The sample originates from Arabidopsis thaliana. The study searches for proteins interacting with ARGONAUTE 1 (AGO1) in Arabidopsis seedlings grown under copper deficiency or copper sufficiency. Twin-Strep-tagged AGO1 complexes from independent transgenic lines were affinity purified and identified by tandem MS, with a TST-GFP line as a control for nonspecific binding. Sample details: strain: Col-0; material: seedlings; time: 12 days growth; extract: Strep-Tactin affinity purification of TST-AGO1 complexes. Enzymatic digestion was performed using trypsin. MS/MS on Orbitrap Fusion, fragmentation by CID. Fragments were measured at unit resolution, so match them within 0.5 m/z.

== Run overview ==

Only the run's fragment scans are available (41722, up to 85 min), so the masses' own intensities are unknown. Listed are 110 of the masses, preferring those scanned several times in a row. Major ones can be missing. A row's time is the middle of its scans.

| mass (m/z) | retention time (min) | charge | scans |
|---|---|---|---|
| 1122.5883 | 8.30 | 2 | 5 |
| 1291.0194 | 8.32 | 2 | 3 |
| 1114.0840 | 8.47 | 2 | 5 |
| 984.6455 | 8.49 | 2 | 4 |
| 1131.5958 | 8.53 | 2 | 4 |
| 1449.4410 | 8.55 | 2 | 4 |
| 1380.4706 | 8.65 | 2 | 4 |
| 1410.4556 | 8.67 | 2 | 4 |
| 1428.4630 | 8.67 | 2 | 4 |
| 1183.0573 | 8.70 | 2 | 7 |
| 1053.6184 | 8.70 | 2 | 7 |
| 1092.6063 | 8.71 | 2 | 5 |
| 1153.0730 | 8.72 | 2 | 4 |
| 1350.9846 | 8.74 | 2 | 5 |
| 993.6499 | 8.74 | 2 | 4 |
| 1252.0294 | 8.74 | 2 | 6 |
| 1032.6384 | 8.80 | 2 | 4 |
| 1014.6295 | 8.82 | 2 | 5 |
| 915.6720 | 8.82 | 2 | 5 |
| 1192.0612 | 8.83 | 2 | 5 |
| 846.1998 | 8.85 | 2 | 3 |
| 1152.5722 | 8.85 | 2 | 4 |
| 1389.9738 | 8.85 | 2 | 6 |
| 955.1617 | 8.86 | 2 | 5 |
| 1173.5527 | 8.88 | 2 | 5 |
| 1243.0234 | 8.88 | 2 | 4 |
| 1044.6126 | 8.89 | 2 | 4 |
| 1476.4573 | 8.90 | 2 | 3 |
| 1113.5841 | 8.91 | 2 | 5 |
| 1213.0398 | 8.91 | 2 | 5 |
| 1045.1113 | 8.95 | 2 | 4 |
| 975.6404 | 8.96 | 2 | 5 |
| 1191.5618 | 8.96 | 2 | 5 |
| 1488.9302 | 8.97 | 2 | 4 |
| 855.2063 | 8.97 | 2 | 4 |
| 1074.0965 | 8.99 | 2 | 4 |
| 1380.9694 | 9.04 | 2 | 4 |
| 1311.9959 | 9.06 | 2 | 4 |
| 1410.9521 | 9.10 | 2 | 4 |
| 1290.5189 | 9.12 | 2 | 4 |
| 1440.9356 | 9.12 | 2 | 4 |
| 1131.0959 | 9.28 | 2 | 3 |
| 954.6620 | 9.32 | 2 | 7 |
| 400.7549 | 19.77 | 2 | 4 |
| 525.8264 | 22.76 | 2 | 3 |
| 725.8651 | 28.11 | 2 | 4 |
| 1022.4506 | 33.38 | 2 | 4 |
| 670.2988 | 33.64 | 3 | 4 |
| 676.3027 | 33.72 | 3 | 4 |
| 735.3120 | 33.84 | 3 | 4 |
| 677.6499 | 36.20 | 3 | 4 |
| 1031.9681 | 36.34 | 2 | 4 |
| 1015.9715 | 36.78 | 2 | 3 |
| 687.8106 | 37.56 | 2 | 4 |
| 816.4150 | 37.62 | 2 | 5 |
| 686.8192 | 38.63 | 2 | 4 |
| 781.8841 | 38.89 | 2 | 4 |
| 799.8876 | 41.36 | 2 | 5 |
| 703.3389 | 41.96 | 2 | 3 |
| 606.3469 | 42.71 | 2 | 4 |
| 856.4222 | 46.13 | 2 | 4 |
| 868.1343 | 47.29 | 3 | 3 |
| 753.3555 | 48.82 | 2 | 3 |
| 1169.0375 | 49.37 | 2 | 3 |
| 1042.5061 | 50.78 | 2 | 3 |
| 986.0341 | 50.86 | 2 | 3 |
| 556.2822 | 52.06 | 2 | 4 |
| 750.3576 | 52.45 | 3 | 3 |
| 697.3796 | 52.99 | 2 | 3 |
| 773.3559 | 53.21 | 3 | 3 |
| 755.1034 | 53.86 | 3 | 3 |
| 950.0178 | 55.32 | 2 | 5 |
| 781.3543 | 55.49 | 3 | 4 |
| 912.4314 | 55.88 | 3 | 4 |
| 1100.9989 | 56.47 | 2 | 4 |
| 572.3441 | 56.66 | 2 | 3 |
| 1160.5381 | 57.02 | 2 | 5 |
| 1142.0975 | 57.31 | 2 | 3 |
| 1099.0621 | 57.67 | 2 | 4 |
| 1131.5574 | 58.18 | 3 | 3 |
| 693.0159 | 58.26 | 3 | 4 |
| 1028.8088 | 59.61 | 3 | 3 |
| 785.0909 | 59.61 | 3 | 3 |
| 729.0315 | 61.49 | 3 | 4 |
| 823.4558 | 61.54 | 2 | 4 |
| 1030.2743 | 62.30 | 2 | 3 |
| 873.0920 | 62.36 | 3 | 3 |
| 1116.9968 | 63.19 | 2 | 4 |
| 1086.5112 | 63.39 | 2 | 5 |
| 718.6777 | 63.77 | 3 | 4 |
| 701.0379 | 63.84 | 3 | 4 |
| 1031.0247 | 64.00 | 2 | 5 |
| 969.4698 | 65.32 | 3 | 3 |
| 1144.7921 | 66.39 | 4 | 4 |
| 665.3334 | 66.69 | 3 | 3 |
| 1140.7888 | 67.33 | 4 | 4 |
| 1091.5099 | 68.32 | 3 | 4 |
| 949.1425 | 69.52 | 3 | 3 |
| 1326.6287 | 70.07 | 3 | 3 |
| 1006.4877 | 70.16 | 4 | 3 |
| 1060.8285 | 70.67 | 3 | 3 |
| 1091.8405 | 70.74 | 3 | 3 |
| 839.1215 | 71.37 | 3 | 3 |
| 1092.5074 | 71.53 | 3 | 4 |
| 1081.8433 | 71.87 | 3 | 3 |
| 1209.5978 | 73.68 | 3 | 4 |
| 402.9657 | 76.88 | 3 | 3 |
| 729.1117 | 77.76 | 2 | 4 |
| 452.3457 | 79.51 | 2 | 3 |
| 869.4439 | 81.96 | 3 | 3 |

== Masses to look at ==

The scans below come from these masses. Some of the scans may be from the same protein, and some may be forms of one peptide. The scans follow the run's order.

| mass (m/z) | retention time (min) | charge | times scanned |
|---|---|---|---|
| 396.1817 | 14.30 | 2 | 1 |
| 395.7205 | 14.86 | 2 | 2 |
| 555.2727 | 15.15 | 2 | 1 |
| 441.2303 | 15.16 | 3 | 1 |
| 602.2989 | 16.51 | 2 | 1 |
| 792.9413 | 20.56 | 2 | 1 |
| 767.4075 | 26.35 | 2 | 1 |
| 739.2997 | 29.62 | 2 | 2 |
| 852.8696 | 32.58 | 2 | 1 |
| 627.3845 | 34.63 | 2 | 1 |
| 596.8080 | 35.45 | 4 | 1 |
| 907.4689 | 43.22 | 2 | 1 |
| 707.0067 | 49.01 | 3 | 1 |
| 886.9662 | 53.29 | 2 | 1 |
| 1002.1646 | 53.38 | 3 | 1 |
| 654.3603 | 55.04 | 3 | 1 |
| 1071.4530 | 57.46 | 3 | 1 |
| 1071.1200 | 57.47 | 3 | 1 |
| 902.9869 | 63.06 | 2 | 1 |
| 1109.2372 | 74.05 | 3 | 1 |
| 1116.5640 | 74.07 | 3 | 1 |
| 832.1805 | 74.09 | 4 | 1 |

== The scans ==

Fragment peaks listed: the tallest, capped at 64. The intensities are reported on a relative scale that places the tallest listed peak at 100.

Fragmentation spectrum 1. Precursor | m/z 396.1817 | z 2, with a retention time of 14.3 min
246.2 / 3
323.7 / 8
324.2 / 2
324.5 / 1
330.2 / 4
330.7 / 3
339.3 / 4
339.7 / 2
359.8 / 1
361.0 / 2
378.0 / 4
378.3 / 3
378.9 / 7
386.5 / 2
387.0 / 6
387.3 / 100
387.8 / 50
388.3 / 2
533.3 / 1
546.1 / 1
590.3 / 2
Candidate sequences:
1. GGSGGDDVK (confidence 0.99)
Ions assigned: y2 (246.2); y7-H2O++ (330.2); y7++ (339.3); p-H2O++ (387.3)

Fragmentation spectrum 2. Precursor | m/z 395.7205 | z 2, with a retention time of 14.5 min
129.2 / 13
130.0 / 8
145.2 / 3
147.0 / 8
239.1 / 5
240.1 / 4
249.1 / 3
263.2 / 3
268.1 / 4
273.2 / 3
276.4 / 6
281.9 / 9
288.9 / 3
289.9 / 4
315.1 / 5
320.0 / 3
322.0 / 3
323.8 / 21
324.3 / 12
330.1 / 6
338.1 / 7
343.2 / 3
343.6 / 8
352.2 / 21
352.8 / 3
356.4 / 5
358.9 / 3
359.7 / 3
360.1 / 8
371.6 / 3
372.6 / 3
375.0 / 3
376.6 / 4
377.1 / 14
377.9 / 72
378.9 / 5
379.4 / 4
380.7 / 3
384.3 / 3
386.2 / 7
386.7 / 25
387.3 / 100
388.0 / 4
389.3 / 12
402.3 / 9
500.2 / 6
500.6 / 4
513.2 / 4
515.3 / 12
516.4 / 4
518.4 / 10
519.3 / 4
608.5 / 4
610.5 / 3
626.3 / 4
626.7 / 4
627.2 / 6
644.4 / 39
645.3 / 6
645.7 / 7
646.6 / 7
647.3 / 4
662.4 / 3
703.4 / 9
Candidate sequences:
1. SGKEIEK (confidence 0.99)
Ions assigned: y1-H2O (129.2); b2 (145.2); y1 (147.0); b3 (273.2); y5++ (323.8); y6++ (352.2); b4-H2O (384.3); p-H2O++ (386.7); y3 (389.3); b4 (402.3); b5 (515.3); b5 M+1 (516.4); y4 (518.4); y4 M+1 (519.3); b6-H2O (626.3); b6 (644.4); b6 M+1 (645.3); y6 (703.4)

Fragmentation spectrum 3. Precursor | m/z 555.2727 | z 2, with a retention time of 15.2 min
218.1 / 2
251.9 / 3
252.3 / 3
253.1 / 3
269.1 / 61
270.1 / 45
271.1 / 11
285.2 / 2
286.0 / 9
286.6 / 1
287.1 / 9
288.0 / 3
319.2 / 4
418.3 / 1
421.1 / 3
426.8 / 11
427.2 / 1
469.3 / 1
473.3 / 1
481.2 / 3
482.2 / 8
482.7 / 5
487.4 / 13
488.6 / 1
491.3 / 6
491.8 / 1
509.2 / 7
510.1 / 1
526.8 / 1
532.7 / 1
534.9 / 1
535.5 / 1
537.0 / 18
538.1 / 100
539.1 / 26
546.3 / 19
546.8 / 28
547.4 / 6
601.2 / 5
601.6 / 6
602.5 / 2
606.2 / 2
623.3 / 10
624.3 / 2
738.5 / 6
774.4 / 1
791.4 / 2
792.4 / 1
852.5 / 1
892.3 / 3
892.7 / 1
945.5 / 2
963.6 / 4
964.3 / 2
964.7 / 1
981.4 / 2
Candidate sequences:
1. GAENHNPATAK (confidence 0.99)
Ions assigned: y3 (319.2); y8++ (426.8); a5 (481.2); y5 (487.4); b5 (509.2); b5 M+1 (510.1); p-H2O++ (546.3); y6 (601.2); b6-NH3 (606.2); b6 (623.3); b6 M+1 (624.3); y7 (738.5); b8 (791.4); b8 M+1 (792.4); b9 (892.3)

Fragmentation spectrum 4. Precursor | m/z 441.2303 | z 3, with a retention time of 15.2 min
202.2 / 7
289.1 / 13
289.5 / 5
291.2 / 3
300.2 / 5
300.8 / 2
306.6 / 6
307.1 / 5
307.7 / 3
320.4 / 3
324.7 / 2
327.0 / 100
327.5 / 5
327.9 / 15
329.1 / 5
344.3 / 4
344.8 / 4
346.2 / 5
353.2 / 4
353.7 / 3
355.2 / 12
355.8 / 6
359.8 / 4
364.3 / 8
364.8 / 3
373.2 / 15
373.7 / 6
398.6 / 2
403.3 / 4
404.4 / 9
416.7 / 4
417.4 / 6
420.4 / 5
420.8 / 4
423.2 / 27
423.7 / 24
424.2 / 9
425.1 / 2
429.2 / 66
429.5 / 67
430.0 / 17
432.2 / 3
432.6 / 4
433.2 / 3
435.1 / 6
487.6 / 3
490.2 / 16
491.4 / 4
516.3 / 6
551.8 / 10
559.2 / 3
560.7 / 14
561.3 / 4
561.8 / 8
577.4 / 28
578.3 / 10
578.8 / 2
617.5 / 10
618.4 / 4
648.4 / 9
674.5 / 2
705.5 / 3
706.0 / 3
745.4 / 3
Candidate sequences:
1. SNKVSTGASSNAAK (confidence 0.99)
Ions assigned: y3 or y6++ (289.1); b8++ (373.2); y4 (403.3); b4 (429.5); y5 (490.2); y5 M+1 (491.4); b5 (516.3); y6 (577.4); y6 M+1 (578.3); b6 (617.5); b6 M+1 (618.4); y7 (648.4); b7 (674.5); y8 (705.5); b8 (745.4)

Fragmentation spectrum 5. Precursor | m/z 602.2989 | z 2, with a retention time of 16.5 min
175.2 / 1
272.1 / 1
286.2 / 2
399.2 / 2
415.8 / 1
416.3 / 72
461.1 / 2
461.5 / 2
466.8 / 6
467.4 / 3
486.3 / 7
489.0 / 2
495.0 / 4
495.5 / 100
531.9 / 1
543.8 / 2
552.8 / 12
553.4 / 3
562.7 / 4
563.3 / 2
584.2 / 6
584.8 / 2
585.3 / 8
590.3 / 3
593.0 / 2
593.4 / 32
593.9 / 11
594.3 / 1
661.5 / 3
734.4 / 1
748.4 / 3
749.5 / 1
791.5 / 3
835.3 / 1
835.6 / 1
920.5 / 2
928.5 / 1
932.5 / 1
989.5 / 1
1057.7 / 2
Candidate sequences:
1. VDGPSSAEGKEK (confidence 0.99)
Ions assigned: y9++ (466.8); y10-H2O++ (486.3); y10++ (495.5); y11++ (552.8); y5 (590.3); p-H2O++ (593.4); y6 (661.5); y7 (748.4); y7 M+1 (749.5)

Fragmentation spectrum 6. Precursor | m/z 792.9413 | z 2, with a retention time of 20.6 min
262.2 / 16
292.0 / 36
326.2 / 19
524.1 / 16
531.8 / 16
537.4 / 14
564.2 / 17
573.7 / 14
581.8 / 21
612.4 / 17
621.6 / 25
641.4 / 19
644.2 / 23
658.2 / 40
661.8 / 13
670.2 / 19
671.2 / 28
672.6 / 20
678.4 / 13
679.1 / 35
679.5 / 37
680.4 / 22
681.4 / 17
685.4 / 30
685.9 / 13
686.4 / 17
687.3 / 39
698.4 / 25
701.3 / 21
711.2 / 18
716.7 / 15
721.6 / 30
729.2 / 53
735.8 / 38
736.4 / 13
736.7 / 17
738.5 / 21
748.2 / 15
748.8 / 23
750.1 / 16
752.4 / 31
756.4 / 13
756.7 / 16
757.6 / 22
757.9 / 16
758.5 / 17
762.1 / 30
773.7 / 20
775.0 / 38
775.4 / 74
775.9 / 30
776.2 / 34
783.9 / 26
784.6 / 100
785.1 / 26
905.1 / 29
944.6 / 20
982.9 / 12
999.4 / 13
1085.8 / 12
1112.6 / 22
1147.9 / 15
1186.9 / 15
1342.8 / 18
Candidate sequences:
1. SKEQINEDIKRPK (confidence 0.95)
Ions assigned: y5 (641.4); y11++ (685.4); y6-H2O (738.5); y6 (756.4); p-H2O++ (783.9); b8 (944.6); y8 (999.4); y9 (1112.6)

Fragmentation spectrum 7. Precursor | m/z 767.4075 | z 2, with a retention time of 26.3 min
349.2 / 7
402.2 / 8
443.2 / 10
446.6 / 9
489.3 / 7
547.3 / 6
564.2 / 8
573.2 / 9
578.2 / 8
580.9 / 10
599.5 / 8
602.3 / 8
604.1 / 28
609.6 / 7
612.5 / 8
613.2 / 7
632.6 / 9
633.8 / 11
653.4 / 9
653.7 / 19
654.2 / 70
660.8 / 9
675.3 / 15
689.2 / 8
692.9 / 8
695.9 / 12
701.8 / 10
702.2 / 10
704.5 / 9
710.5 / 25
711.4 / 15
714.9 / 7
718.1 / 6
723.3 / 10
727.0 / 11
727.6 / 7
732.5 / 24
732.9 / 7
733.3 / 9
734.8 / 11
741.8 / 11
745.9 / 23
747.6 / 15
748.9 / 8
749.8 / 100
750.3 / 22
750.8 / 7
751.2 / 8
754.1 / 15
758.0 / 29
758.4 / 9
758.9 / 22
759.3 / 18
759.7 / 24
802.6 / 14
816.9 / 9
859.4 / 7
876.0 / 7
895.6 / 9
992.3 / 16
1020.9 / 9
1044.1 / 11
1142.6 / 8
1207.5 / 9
Candidate sequences:
1. TKIVC(+57.02)TVGPSTNTR (confidence 0.90)
Ions assigned: y5 (578.2); b5 (602.3); y6 (675.3); y7 (732.5); p-H2O++ (758.4); b7 (802.6); b8 (859.4)

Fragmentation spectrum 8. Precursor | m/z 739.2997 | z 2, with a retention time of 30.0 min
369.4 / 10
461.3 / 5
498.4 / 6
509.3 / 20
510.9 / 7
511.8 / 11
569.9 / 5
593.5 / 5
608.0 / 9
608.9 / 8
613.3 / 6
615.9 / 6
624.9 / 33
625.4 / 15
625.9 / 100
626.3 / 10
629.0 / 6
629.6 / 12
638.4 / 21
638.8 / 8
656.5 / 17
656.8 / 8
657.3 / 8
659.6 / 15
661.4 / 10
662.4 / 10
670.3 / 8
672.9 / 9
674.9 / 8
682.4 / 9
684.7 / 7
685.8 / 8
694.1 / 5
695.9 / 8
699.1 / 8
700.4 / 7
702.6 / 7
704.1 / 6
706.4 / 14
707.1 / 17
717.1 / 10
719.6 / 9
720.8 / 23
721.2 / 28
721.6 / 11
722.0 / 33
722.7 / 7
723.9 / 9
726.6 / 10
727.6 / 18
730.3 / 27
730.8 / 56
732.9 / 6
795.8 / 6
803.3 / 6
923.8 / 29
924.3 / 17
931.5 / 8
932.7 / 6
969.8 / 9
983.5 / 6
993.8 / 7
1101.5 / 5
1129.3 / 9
Candidate sequences:
1. AMTEM(+15.99)NGAFC(+57.02)SSR (confidence 0.90)
2. AM(+15.99)TEMNGAFC(+57.02)SSR (confidence 0.05)
Too few site-determining ions to place the modification firmly.
Ions assigned, assuming the first: y4 (509.3); y5-H2O or y11++ (638.4); y5 (656.5); y12++ (704.1); y6 (727.6); p-H2O++ (730.8); a10 (1101.5)

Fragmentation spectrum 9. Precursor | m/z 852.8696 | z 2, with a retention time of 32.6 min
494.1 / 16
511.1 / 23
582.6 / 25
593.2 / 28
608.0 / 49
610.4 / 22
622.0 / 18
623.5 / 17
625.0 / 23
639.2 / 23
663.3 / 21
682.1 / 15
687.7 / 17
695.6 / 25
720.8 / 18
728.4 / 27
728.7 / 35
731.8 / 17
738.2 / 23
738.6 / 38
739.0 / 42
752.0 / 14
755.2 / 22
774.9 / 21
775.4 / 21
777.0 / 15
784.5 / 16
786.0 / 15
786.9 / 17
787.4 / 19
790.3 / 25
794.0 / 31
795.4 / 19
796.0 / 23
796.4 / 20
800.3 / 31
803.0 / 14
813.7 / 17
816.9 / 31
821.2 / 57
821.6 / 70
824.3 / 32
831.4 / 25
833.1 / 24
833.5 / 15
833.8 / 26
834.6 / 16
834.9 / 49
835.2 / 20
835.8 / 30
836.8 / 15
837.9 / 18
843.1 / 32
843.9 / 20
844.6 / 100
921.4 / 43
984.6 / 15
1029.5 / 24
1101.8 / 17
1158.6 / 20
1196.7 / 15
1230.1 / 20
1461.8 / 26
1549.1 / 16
Candidate sequences:
1. SRAMTEMNGAFC(+57.02)SSR (confidence 0.90)
Ions assigned: y7 (784.5); b7-NH3 (790.3); b8 (921.4); y9 (1029.5); y10 (1158.6); b11 (1196.7); y13 (1461.8)

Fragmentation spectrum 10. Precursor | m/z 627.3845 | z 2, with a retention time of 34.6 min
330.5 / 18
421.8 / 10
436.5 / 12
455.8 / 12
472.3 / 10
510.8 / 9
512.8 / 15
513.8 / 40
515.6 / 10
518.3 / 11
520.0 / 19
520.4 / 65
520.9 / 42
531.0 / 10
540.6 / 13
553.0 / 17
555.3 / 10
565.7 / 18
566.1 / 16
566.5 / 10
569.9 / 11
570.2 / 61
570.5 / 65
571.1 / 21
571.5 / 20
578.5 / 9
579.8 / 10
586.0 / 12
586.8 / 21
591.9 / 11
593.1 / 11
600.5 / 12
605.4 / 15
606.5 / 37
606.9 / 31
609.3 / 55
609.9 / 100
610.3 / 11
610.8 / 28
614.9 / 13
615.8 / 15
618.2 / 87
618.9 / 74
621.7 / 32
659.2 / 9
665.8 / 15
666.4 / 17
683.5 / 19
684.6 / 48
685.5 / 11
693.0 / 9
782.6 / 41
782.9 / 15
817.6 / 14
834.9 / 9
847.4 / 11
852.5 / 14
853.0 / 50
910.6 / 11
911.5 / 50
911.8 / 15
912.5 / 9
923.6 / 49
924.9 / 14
Candidate sequences:
1. TIKEVLPAVQR (confidence 0.99)
Ions assigned: b4 (472.3); y9++ (520.4); y5 (570.5); p-H2O++ (618.2); b6-H2O or y6-NH3 (666.4); y6 (683.5); b6 (684.6); b6 M+1 (685.5); y7 (782.6); b8 (852.5); y8 (911.5)

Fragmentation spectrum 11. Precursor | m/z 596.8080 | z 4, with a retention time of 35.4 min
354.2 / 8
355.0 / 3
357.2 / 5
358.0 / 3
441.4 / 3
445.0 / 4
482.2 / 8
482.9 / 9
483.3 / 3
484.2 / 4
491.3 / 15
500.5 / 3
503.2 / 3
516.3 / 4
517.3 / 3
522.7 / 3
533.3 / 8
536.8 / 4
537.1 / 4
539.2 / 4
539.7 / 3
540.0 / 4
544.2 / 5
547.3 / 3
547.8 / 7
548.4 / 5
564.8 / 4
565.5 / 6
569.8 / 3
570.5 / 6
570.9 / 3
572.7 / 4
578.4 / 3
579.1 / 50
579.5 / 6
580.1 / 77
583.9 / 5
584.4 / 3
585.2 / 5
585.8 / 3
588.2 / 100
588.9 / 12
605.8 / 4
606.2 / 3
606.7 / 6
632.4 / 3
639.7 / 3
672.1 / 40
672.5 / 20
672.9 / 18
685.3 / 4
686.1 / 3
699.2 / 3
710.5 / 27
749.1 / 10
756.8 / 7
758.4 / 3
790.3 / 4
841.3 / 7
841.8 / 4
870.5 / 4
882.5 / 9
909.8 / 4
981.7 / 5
Candidate sequences:
1. QQNPVHTQQLPDKC(+57.02)YTLSVK (confidence 0.99)
Ions assigned: y5 (547.3); b10-H2O++ (579.1); b10++ (588.2); y17+++ (672.1); y6 (710.5); b13-H2O++ (749.1); y7 (870.5)

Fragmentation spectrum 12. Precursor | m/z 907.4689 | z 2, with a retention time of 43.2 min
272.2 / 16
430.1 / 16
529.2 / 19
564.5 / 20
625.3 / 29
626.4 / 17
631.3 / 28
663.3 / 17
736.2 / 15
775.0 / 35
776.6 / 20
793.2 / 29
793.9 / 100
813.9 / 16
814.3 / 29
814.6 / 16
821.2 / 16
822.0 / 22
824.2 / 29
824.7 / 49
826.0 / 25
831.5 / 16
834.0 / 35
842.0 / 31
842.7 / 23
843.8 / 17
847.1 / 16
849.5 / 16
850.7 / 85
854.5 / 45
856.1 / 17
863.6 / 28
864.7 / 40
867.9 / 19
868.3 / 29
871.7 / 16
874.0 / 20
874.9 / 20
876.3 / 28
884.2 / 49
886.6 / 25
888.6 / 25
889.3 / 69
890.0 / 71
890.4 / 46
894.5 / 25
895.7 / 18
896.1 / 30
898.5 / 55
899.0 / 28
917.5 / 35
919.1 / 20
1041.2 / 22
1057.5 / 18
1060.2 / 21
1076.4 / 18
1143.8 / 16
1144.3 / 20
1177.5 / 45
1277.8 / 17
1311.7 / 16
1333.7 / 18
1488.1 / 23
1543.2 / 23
Candidate sequences:
1. INVYFNEASGGKYVPR (confidence 0.99)
Ions assigned: y2 (272.2); y7 (776.6); y14++ (793.9); y15++ (850.7); y8 (863.6); p-H2O++ (898.5); y11 (1177.5)

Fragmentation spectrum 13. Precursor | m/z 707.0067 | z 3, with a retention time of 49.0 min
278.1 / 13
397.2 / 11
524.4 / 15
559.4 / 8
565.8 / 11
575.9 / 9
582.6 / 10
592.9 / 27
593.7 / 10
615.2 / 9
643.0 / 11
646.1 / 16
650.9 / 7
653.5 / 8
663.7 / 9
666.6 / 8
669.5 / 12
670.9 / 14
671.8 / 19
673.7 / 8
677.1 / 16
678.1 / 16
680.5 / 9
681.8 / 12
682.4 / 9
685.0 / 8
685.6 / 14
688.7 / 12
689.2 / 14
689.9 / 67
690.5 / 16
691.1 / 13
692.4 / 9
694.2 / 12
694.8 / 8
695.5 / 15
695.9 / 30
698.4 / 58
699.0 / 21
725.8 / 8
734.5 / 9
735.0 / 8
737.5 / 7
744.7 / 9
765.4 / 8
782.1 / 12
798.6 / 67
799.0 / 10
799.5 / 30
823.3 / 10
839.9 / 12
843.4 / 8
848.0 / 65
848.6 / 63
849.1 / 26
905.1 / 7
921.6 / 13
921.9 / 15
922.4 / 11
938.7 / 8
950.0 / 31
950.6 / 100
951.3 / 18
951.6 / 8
Candidate sequences:
1. GYGFVQFDTEDSAKNAIEK (confidence 0.90)
Ions assigned: b3 (278.1); b5 (524.4); b12++ (673.7); y13++ (734.5); y14++ (798.6); y8-NH3 (843.4); y15++ (848.0); y16++ (921.6); y17++ (950.0)

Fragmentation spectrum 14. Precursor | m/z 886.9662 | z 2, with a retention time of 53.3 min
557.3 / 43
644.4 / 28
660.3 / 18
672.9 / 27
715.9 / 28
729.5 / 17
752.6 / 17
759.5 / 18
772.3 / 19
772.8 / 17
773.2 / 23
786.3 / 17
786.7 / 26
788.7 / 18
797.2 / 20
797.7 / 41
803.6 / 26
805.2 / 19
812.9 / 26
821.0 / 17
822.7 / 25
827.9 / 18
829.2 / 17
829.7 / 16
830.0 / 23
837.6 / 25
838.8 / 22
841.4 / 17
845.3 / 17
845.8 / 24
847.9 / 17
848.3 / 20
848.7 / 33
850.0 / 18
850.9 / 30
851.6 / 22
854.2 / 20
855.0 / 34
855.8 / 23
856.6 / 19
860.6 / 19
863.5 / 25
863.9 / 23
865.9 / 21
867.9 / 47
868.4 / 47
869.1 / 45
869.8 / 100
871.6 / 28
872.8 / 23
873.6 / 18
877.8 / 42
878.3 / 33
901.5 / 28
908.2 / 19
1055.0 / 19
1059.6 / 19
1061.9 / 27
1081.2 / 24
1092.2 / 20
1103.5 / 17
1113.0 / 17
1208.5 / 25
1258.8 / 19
Candidate sequences:
1. DNTIAIMLDTKGPEVR (confidence 0.90)
Ions assigned: y5 (557.3); b7 (759.5); y7 (786.3); y15++ (829.7); p-H2O++ (877.8); y8 (901.5); y11 (1258.8)

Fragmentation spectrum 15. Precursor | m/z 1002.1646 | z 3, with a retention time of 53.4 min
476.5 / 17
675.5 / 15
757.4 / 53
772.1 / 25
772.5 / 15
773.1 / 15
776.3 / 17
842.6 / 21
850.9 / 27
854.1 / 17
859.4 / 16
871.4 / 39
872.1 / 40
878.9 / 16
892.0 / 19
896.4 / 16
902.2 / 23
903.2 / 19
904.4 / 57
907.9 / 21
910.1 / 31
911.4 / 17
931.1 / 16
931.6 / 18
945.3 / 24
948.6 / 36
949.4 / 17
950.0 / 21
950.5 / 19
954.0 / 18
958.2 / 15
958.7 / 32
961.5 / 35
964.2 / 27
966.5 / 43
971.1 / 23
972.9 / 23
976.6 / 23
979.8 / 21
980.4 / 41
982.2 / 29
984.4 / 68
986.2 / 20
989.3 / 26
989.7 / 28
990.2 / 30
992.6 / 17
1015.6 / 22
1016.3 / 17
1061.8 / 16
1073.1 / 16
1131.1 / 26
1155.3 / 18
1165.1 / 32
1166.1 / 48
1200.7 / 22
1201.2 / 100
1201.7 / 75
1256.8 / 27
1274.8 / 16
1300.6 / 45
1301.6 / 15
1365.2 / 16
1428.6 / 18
Candidate sequences: no peptide assigned

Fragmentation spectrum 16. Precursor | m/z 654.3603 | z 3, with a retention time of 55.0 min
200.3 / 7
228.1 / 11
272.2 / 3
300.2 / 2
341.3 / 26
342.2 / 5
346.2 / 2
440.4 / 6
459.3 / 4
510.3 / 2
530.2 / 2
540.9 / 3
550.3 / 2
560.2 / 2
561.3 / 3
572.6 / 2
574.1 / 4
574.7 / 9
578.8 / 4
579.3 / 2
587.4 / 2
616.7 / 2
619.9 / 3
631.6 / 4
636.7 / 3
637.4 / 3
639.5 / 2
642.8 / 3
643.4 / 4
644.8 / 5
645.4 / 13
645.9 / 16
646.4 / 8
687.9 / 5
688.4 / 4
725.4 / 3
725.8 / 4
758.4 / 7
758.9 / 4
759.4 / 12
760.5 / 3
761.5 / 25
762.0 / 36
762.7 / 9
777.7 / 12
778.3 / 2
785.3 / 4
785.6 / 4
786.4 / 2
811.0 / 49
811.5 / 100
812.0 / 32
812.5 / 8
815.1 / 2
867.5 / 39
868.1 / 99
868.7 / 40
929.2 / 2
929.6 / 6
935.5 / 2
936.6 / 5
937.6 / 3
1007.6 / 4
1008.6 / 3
Candidate sequences:
1. NLIVFNLQNPQTEFKR (confidence 0.90)
Ions assigned: b2 (228.1); b3 (341.3); b4 (440.4); y8++ (510.3); y9++ (574.7); y4 (579.3); b5 (587.4); y11++ (687.9); y12++ (761.5); y13++ (811.0); y14++ (867.5)

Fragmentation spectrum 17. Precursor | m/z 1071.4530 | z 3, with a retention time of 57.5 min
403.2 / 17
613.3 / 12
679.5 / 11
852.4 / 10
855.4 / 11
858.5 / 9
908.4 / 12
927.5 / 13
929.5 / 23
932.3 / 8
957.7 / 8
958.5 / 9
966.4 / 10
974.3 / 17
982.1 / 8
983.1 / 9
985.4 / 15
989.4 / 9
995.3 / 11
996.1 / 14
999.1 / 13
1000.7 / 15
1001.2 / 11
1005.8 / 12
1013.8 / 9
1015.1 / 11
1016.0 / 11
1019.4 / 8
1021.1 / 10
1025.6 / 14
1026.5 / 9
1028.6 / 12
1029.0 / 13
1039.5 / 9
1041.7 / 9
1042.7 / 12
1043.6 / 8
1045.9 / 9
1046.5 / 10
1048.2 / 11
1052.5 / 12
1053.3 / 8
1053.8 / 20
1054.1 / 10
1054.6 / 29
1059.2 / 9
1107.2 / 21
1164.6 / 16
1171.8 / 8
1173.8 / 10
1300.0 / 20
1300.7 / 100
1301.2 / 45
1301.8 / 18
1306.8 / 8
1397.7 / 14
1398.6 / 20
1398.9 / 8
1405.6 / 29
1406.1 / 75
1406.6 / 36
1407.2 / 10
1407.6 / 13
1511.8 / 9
Candidate sequences:
1. C(+57.02)NQPIPC(+57.02)SSFN(+0.98)HDGSIYAYAAC(+57.02)YDWSK (confidence 0.35)
2. C(+57.02)NQPIPC(+57.02)SSFNHDGSIYAYAAC(+57.02)YDWSK via the M+1 peak (confidence 0.35)
Ions assigned, assuming the first: b3 (403.2); b5 (613.3); y6 (858.5); b16++ (908.4); y7 (929.5); b8 (957.7); y8 (1000.7); b18++ (1025.6); b19++ (1107.2); y22++ (1300.7); b11 (1306.8); y11 (1397.7); y24++ (1405.6)

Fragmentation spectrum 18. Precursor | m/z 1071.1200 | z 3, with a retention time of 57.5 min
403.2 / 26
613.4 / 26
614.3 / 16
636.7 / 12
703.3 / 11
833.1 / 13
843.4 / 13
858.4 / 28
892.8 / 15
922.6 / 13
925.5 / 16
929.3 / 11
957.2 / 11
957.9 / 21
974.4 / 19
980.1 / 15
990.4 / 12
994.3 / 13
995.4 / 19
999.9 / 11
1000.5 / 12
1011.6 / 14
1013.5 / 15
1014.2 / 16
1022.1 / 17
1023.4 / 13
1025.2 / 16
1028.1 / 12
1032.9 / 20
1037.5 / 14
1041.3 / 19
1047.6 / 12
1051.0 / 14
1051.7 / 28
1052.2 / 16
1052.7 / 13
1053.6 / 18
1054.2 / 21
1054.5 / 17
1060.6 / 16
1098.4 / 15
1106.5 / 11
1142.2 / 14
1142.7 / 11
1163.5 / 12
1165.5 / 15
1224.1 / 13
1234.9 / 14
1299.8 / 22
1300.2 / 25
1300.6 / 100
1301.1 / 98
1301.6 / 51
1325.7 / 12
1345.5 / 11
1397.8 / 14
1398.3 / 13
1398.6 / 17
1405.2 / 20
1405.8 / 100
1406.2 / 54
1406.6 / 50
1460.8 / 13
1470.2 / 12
Candidate sequences:
1. C(+57.02)NQPIPC(+57.02)SSFNHDGSIYAYAAC(+57.02)YDWSK (confidence 0.90)
Ions assigned: b3 (403.2); b5 (613.4); y6 (858.4); y7 (929.3); y25+++ (980.1); y8 (1000.5); b18++ (1025.2); b19++ (1106.5); b20++ (1142.2); y9 (1163.5); y22++ (1300.2); y11 (1397.8); y24++ (1405.2)

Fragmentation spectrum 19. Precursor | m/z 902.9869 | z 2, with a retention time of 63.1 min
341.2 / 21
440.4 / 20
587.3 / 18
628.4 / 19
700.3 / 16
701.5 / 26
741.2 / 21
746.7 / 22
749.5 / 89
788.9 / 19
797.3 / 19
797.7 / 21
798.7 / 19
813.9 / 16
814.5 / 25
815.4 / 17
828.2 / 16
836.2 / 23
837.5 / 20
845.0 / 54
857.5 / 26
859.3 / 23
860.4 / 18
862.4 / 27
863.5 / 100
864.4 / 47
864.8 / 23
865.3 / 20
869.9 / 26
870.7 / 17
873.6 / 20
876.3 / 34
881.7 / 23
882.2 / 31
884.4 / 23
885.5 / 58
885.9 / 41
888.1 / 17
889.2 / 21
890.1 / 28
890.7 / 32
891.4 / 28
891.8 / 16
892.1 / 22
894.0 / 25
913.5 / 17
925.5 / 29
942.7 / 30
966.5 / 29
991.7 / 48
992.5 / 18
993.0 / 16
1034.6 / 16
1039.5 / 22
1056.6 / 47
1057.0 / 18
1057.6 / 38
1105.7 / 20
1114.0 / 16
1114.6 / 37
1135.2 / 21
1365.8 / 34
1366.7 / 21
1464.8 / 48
Relative to scan 16, this peptide measures about 156.10 Da lighter. Recurring here: that scan's b3, b4 and b5.
Candidate sequences:
1. NLIVFNLQNPQTEFK (confidence 0.99)
Ions assigned: b3 (341.2); b4 (440.4); b5 (587.3); b6 (701.5); y6 (749.5); b7 (814.5); b7 M+1 (815.4); y7 (863.5); y7 M+1 (864.4); p-H2O++ (894.0); b8-NH3 (925.5); b8 (942.7); y8 (991.7); y8 M+1 (992.5); b9-NH3 (1039.5); b9 (1056.6); y11 (1365.8); y11 M+1 (1366.7); y12 (1464.8)

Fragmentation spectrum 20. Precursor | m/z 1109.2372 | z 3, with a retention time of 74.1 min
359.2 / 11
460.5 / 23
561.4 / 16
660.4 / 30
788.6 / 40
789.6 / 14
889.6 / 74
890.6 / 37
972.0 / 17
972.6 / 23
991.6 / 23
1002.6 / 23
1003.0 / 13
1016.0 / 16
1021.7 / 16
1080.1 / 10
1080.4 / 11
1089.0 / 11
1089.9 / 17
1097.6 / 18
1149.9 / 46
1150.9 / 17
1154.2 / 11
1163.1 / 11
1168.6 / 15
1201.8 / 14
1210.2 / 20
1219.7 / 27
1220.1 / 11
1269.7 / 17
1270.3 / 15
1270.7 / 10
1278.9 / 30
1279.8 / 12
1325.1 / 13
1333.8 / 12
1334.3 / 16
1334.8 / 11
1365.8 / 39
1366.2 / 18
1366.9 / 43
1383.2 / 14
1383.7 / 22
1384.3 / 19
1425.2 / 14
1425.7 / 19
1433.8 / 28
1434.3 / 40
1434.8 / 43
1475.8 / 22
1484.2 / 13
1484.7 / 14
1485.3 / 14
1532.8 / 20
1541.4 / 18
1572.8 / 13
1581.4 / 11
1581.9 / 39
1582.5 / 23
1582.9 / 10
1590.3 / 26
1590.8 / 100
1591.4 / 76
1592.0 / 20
Candidate sequences:
1. NSLKESSASSPELATEESISEFLTQVTTLVK (confidence 0.90)
Ions assigned: y3 (359.2); y4 (460.5); y5 (561.4); y6 (660.4); y7 (788.6); y7 M+1 (789.6); y8 (889.6); y8 M+1 (890.6); b10 (991.6); y9 (1002.6); b21-H2O++ (1080.1); b21++ (1089.0); y10 (1149.9); y10 M+1 (1150.9); b23-H2O++ (1210.2); b24++ (1269.7); y11 (1278.9); y11 M+1 (1279.8); b25++ (1333.8); y12 (1365.8); b26++ (1383.2); b28++ (1484.2); b30-H2O++ (1581.4); b30++ (1590.3)

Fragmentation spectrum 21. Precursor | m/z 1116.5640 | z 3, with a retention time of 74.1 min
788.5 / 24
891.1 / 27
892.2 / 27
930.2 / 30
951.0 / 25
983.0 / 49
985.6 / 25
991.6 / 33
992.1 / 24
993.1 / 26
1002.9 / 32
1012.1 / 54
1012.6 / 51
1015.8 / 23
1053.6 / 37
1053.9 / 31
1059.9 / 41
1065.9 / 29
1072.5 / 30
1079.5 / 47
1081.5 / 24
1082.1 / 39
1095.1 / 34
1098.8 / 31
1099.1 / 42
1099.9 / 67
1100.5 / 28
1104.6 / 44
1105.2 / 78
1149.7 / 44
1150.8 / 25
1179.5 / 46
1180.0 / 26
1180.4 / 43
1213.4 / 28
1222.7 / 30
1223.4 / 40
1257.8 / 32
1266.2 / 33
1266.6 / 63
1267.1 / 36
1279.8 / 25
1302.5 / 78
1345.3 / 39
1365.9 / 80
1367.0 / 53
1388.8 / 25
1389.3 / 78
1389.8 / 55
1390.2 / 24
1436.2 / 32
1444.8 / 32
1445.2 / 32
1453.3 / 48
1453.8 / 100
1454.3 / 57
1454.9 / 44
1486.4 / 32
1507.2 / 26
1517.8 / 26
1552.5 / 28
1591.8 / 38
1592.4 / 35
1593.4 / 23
Candidate sequences:
1. NSLKESSASSPELATEESISEFLTQVTTLVK with a sodium ion in place of a proton (+21.982 Da); the site is not settled (confidence 0.40)
Ions assigned: y7 (788.5); b17++ (892.2); y9-NH3 (985.6); b10 (991.6); b19++ (992.1); y28+++ (1012.1); b21++ (1099.9); y10 (1149.7); y10 M+1 (1150.8); y21++ (1179.5); y22++ (1222.7); y23++ (1266.6); y25++ (1345.3); y12 (1365.9); y12 M+1 (1367.0); y26++ (1388.8); b27++ (1444.8); y27++ (1453.3); y28++ (1517.8)

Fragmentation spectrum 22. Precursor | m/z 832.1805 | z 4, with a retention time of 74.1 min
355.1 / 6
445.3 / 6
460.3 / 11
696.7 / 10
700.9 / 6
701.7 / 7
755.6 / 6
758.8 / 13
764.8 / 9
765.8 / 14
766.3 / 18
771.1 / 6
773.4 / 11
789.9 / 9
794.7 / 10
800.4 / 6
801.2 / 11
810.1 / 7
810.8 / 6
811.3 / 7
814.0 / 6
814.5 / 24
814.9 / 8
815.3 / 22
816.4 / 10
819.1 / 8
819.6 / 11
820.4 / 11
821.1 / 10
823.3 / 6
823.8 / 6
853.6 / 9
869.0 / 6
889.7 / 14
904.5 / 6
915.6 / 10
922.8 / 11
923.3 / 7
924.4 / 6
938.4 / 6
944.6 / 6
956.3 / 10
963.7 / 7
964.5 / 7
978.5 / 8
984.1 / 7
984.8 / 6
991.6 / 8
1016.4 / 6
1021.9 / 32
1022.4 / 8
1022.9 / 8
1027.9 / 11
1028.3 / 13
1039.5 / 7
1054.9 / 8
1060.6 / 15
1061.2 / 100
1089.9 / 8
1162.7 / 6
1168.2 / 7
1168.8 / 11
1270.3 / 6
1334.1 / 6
Same neutral mass as scan 20, in a different charge state and at about the same time. The peaks in common include that scan's b10, y4 and y8.
Candidate sequences:
1. NSLKESSASSPELATEESISEFLTQVTTLVK (confidence 0.90)
Ions assigned: y8++ (445.3); y4 (460.3); b8-NH3 (800.4); y8 (889.7); b9 (904.5); b18-H2O++ (915.6); b10 (991.6); a11 (1060.6); b22++ (1162.7); y21++ (1168.2)

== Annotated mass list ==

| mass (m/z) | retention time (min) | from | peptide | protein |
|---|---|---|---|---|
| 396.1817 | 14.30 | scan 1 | GGSGGDDVK | RBP47A |
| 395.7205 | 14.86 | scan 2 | SGKEIEK | A1 |
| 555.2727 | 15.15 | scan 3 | GAENHNPATAK | RAE1 |
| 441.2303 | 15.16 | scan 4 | SNKVSTGASSNAAK | BCCP1 |
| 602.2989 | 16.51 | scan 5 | VDGPSSAEGKEK | BCCP1 |
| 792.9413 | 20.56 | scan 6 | SKEQINEDIKRPK | CLPR1 |
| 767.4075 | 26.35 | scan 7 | TKIVC(+57.02)TVGPSTNTR | PKP2 |
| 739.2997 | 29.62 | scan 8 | AMTEM(+15.99)NGAFC(+57.02)SSR (site uncertain) | RBP47A |
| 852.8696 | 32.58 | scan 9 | SRAMTEMNGAFC(+57.02)SSR | RBP47A |
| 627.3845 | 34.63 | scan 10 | TIKEVLPAVQR | PFD2 |
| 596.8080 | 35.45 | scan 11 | QQNPVHTQQLPDKC(+57.02)YTLSVK | RAE1 |
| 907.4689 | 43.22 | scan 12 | INVYFNEASGGKYVPR | TUBB9 |
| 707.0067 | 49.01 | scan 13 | GYGFVQFDTEDSAKNAIEK | PAB4 |
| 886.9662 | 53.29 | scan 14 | DNTIAIMLDTKGPEVR | PKP2 |
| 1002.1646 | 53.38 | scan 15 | unassigned | - |
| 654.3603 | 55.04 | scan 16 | NLIVFNLQNPQTEFKR | RAE1 |
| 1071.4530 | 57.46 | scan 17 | C(+57.02)NQPIPC(+57.02)SSFN(+0.98)HDGSIYAYAAC(+57.02)YDWSK (only a guess) | RAE1, if the peptide is right |
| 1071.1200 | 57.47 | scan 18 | C(+57.02)NQPIPC(+57.02)SSFNHDGSIYAYAAC(+57.02)YDWSK | RAE1 |
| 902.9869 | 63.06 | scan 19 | NLIVFNLQNPQTEFK | RAE1 |
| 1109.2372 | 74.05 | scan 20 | NSLKESSASSPELATEESISEFLTQVTTLVK | BCCP1 |
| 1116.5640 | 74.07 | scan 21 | NSLKESSASSPELATEESISEFLTQVTTLVK with a sodium ion in place of a proton (+21.982 Da); the site is not settled (only a guess) | BCCP1, if the peptide is right |
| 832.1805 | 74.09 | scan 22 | NSLKESSASSPELATEESISEFLTQVTTLVK | BCCP1 |

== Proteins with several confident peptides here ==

- Scans 1, 8 and 9: 3 peptides of Polyadenylate-binding protein RBP47A (RBP47A, F4I3B3). These scans cover residues 111-119 and 269-283 of its 445 residues.
- Scans 3, 11, 16, 18 and 19: 5 peptides of Protein RAE1 (RAE1, Q38942). These scans cover residues 145-164, 176-191 and 287-324 of its 349 residues. Scan 17 may belong here too.
- Scans 4, 5, 20 and 22: 3 peptides of Biotin carboxyl carrier protein of acetyl-CoA carboxylase 1, chloroplastic (BCCP1, Q42533). These scans cover residues 64-120 of its 280 residues. Scan 21 may belong here too.
- Scans 7 and 14: 2 peptides of Plastidial pyruvate kinase 2 (PKP2, Q9FLW9). These scans cover residues 112-125 and 167-182 of its 579 residues.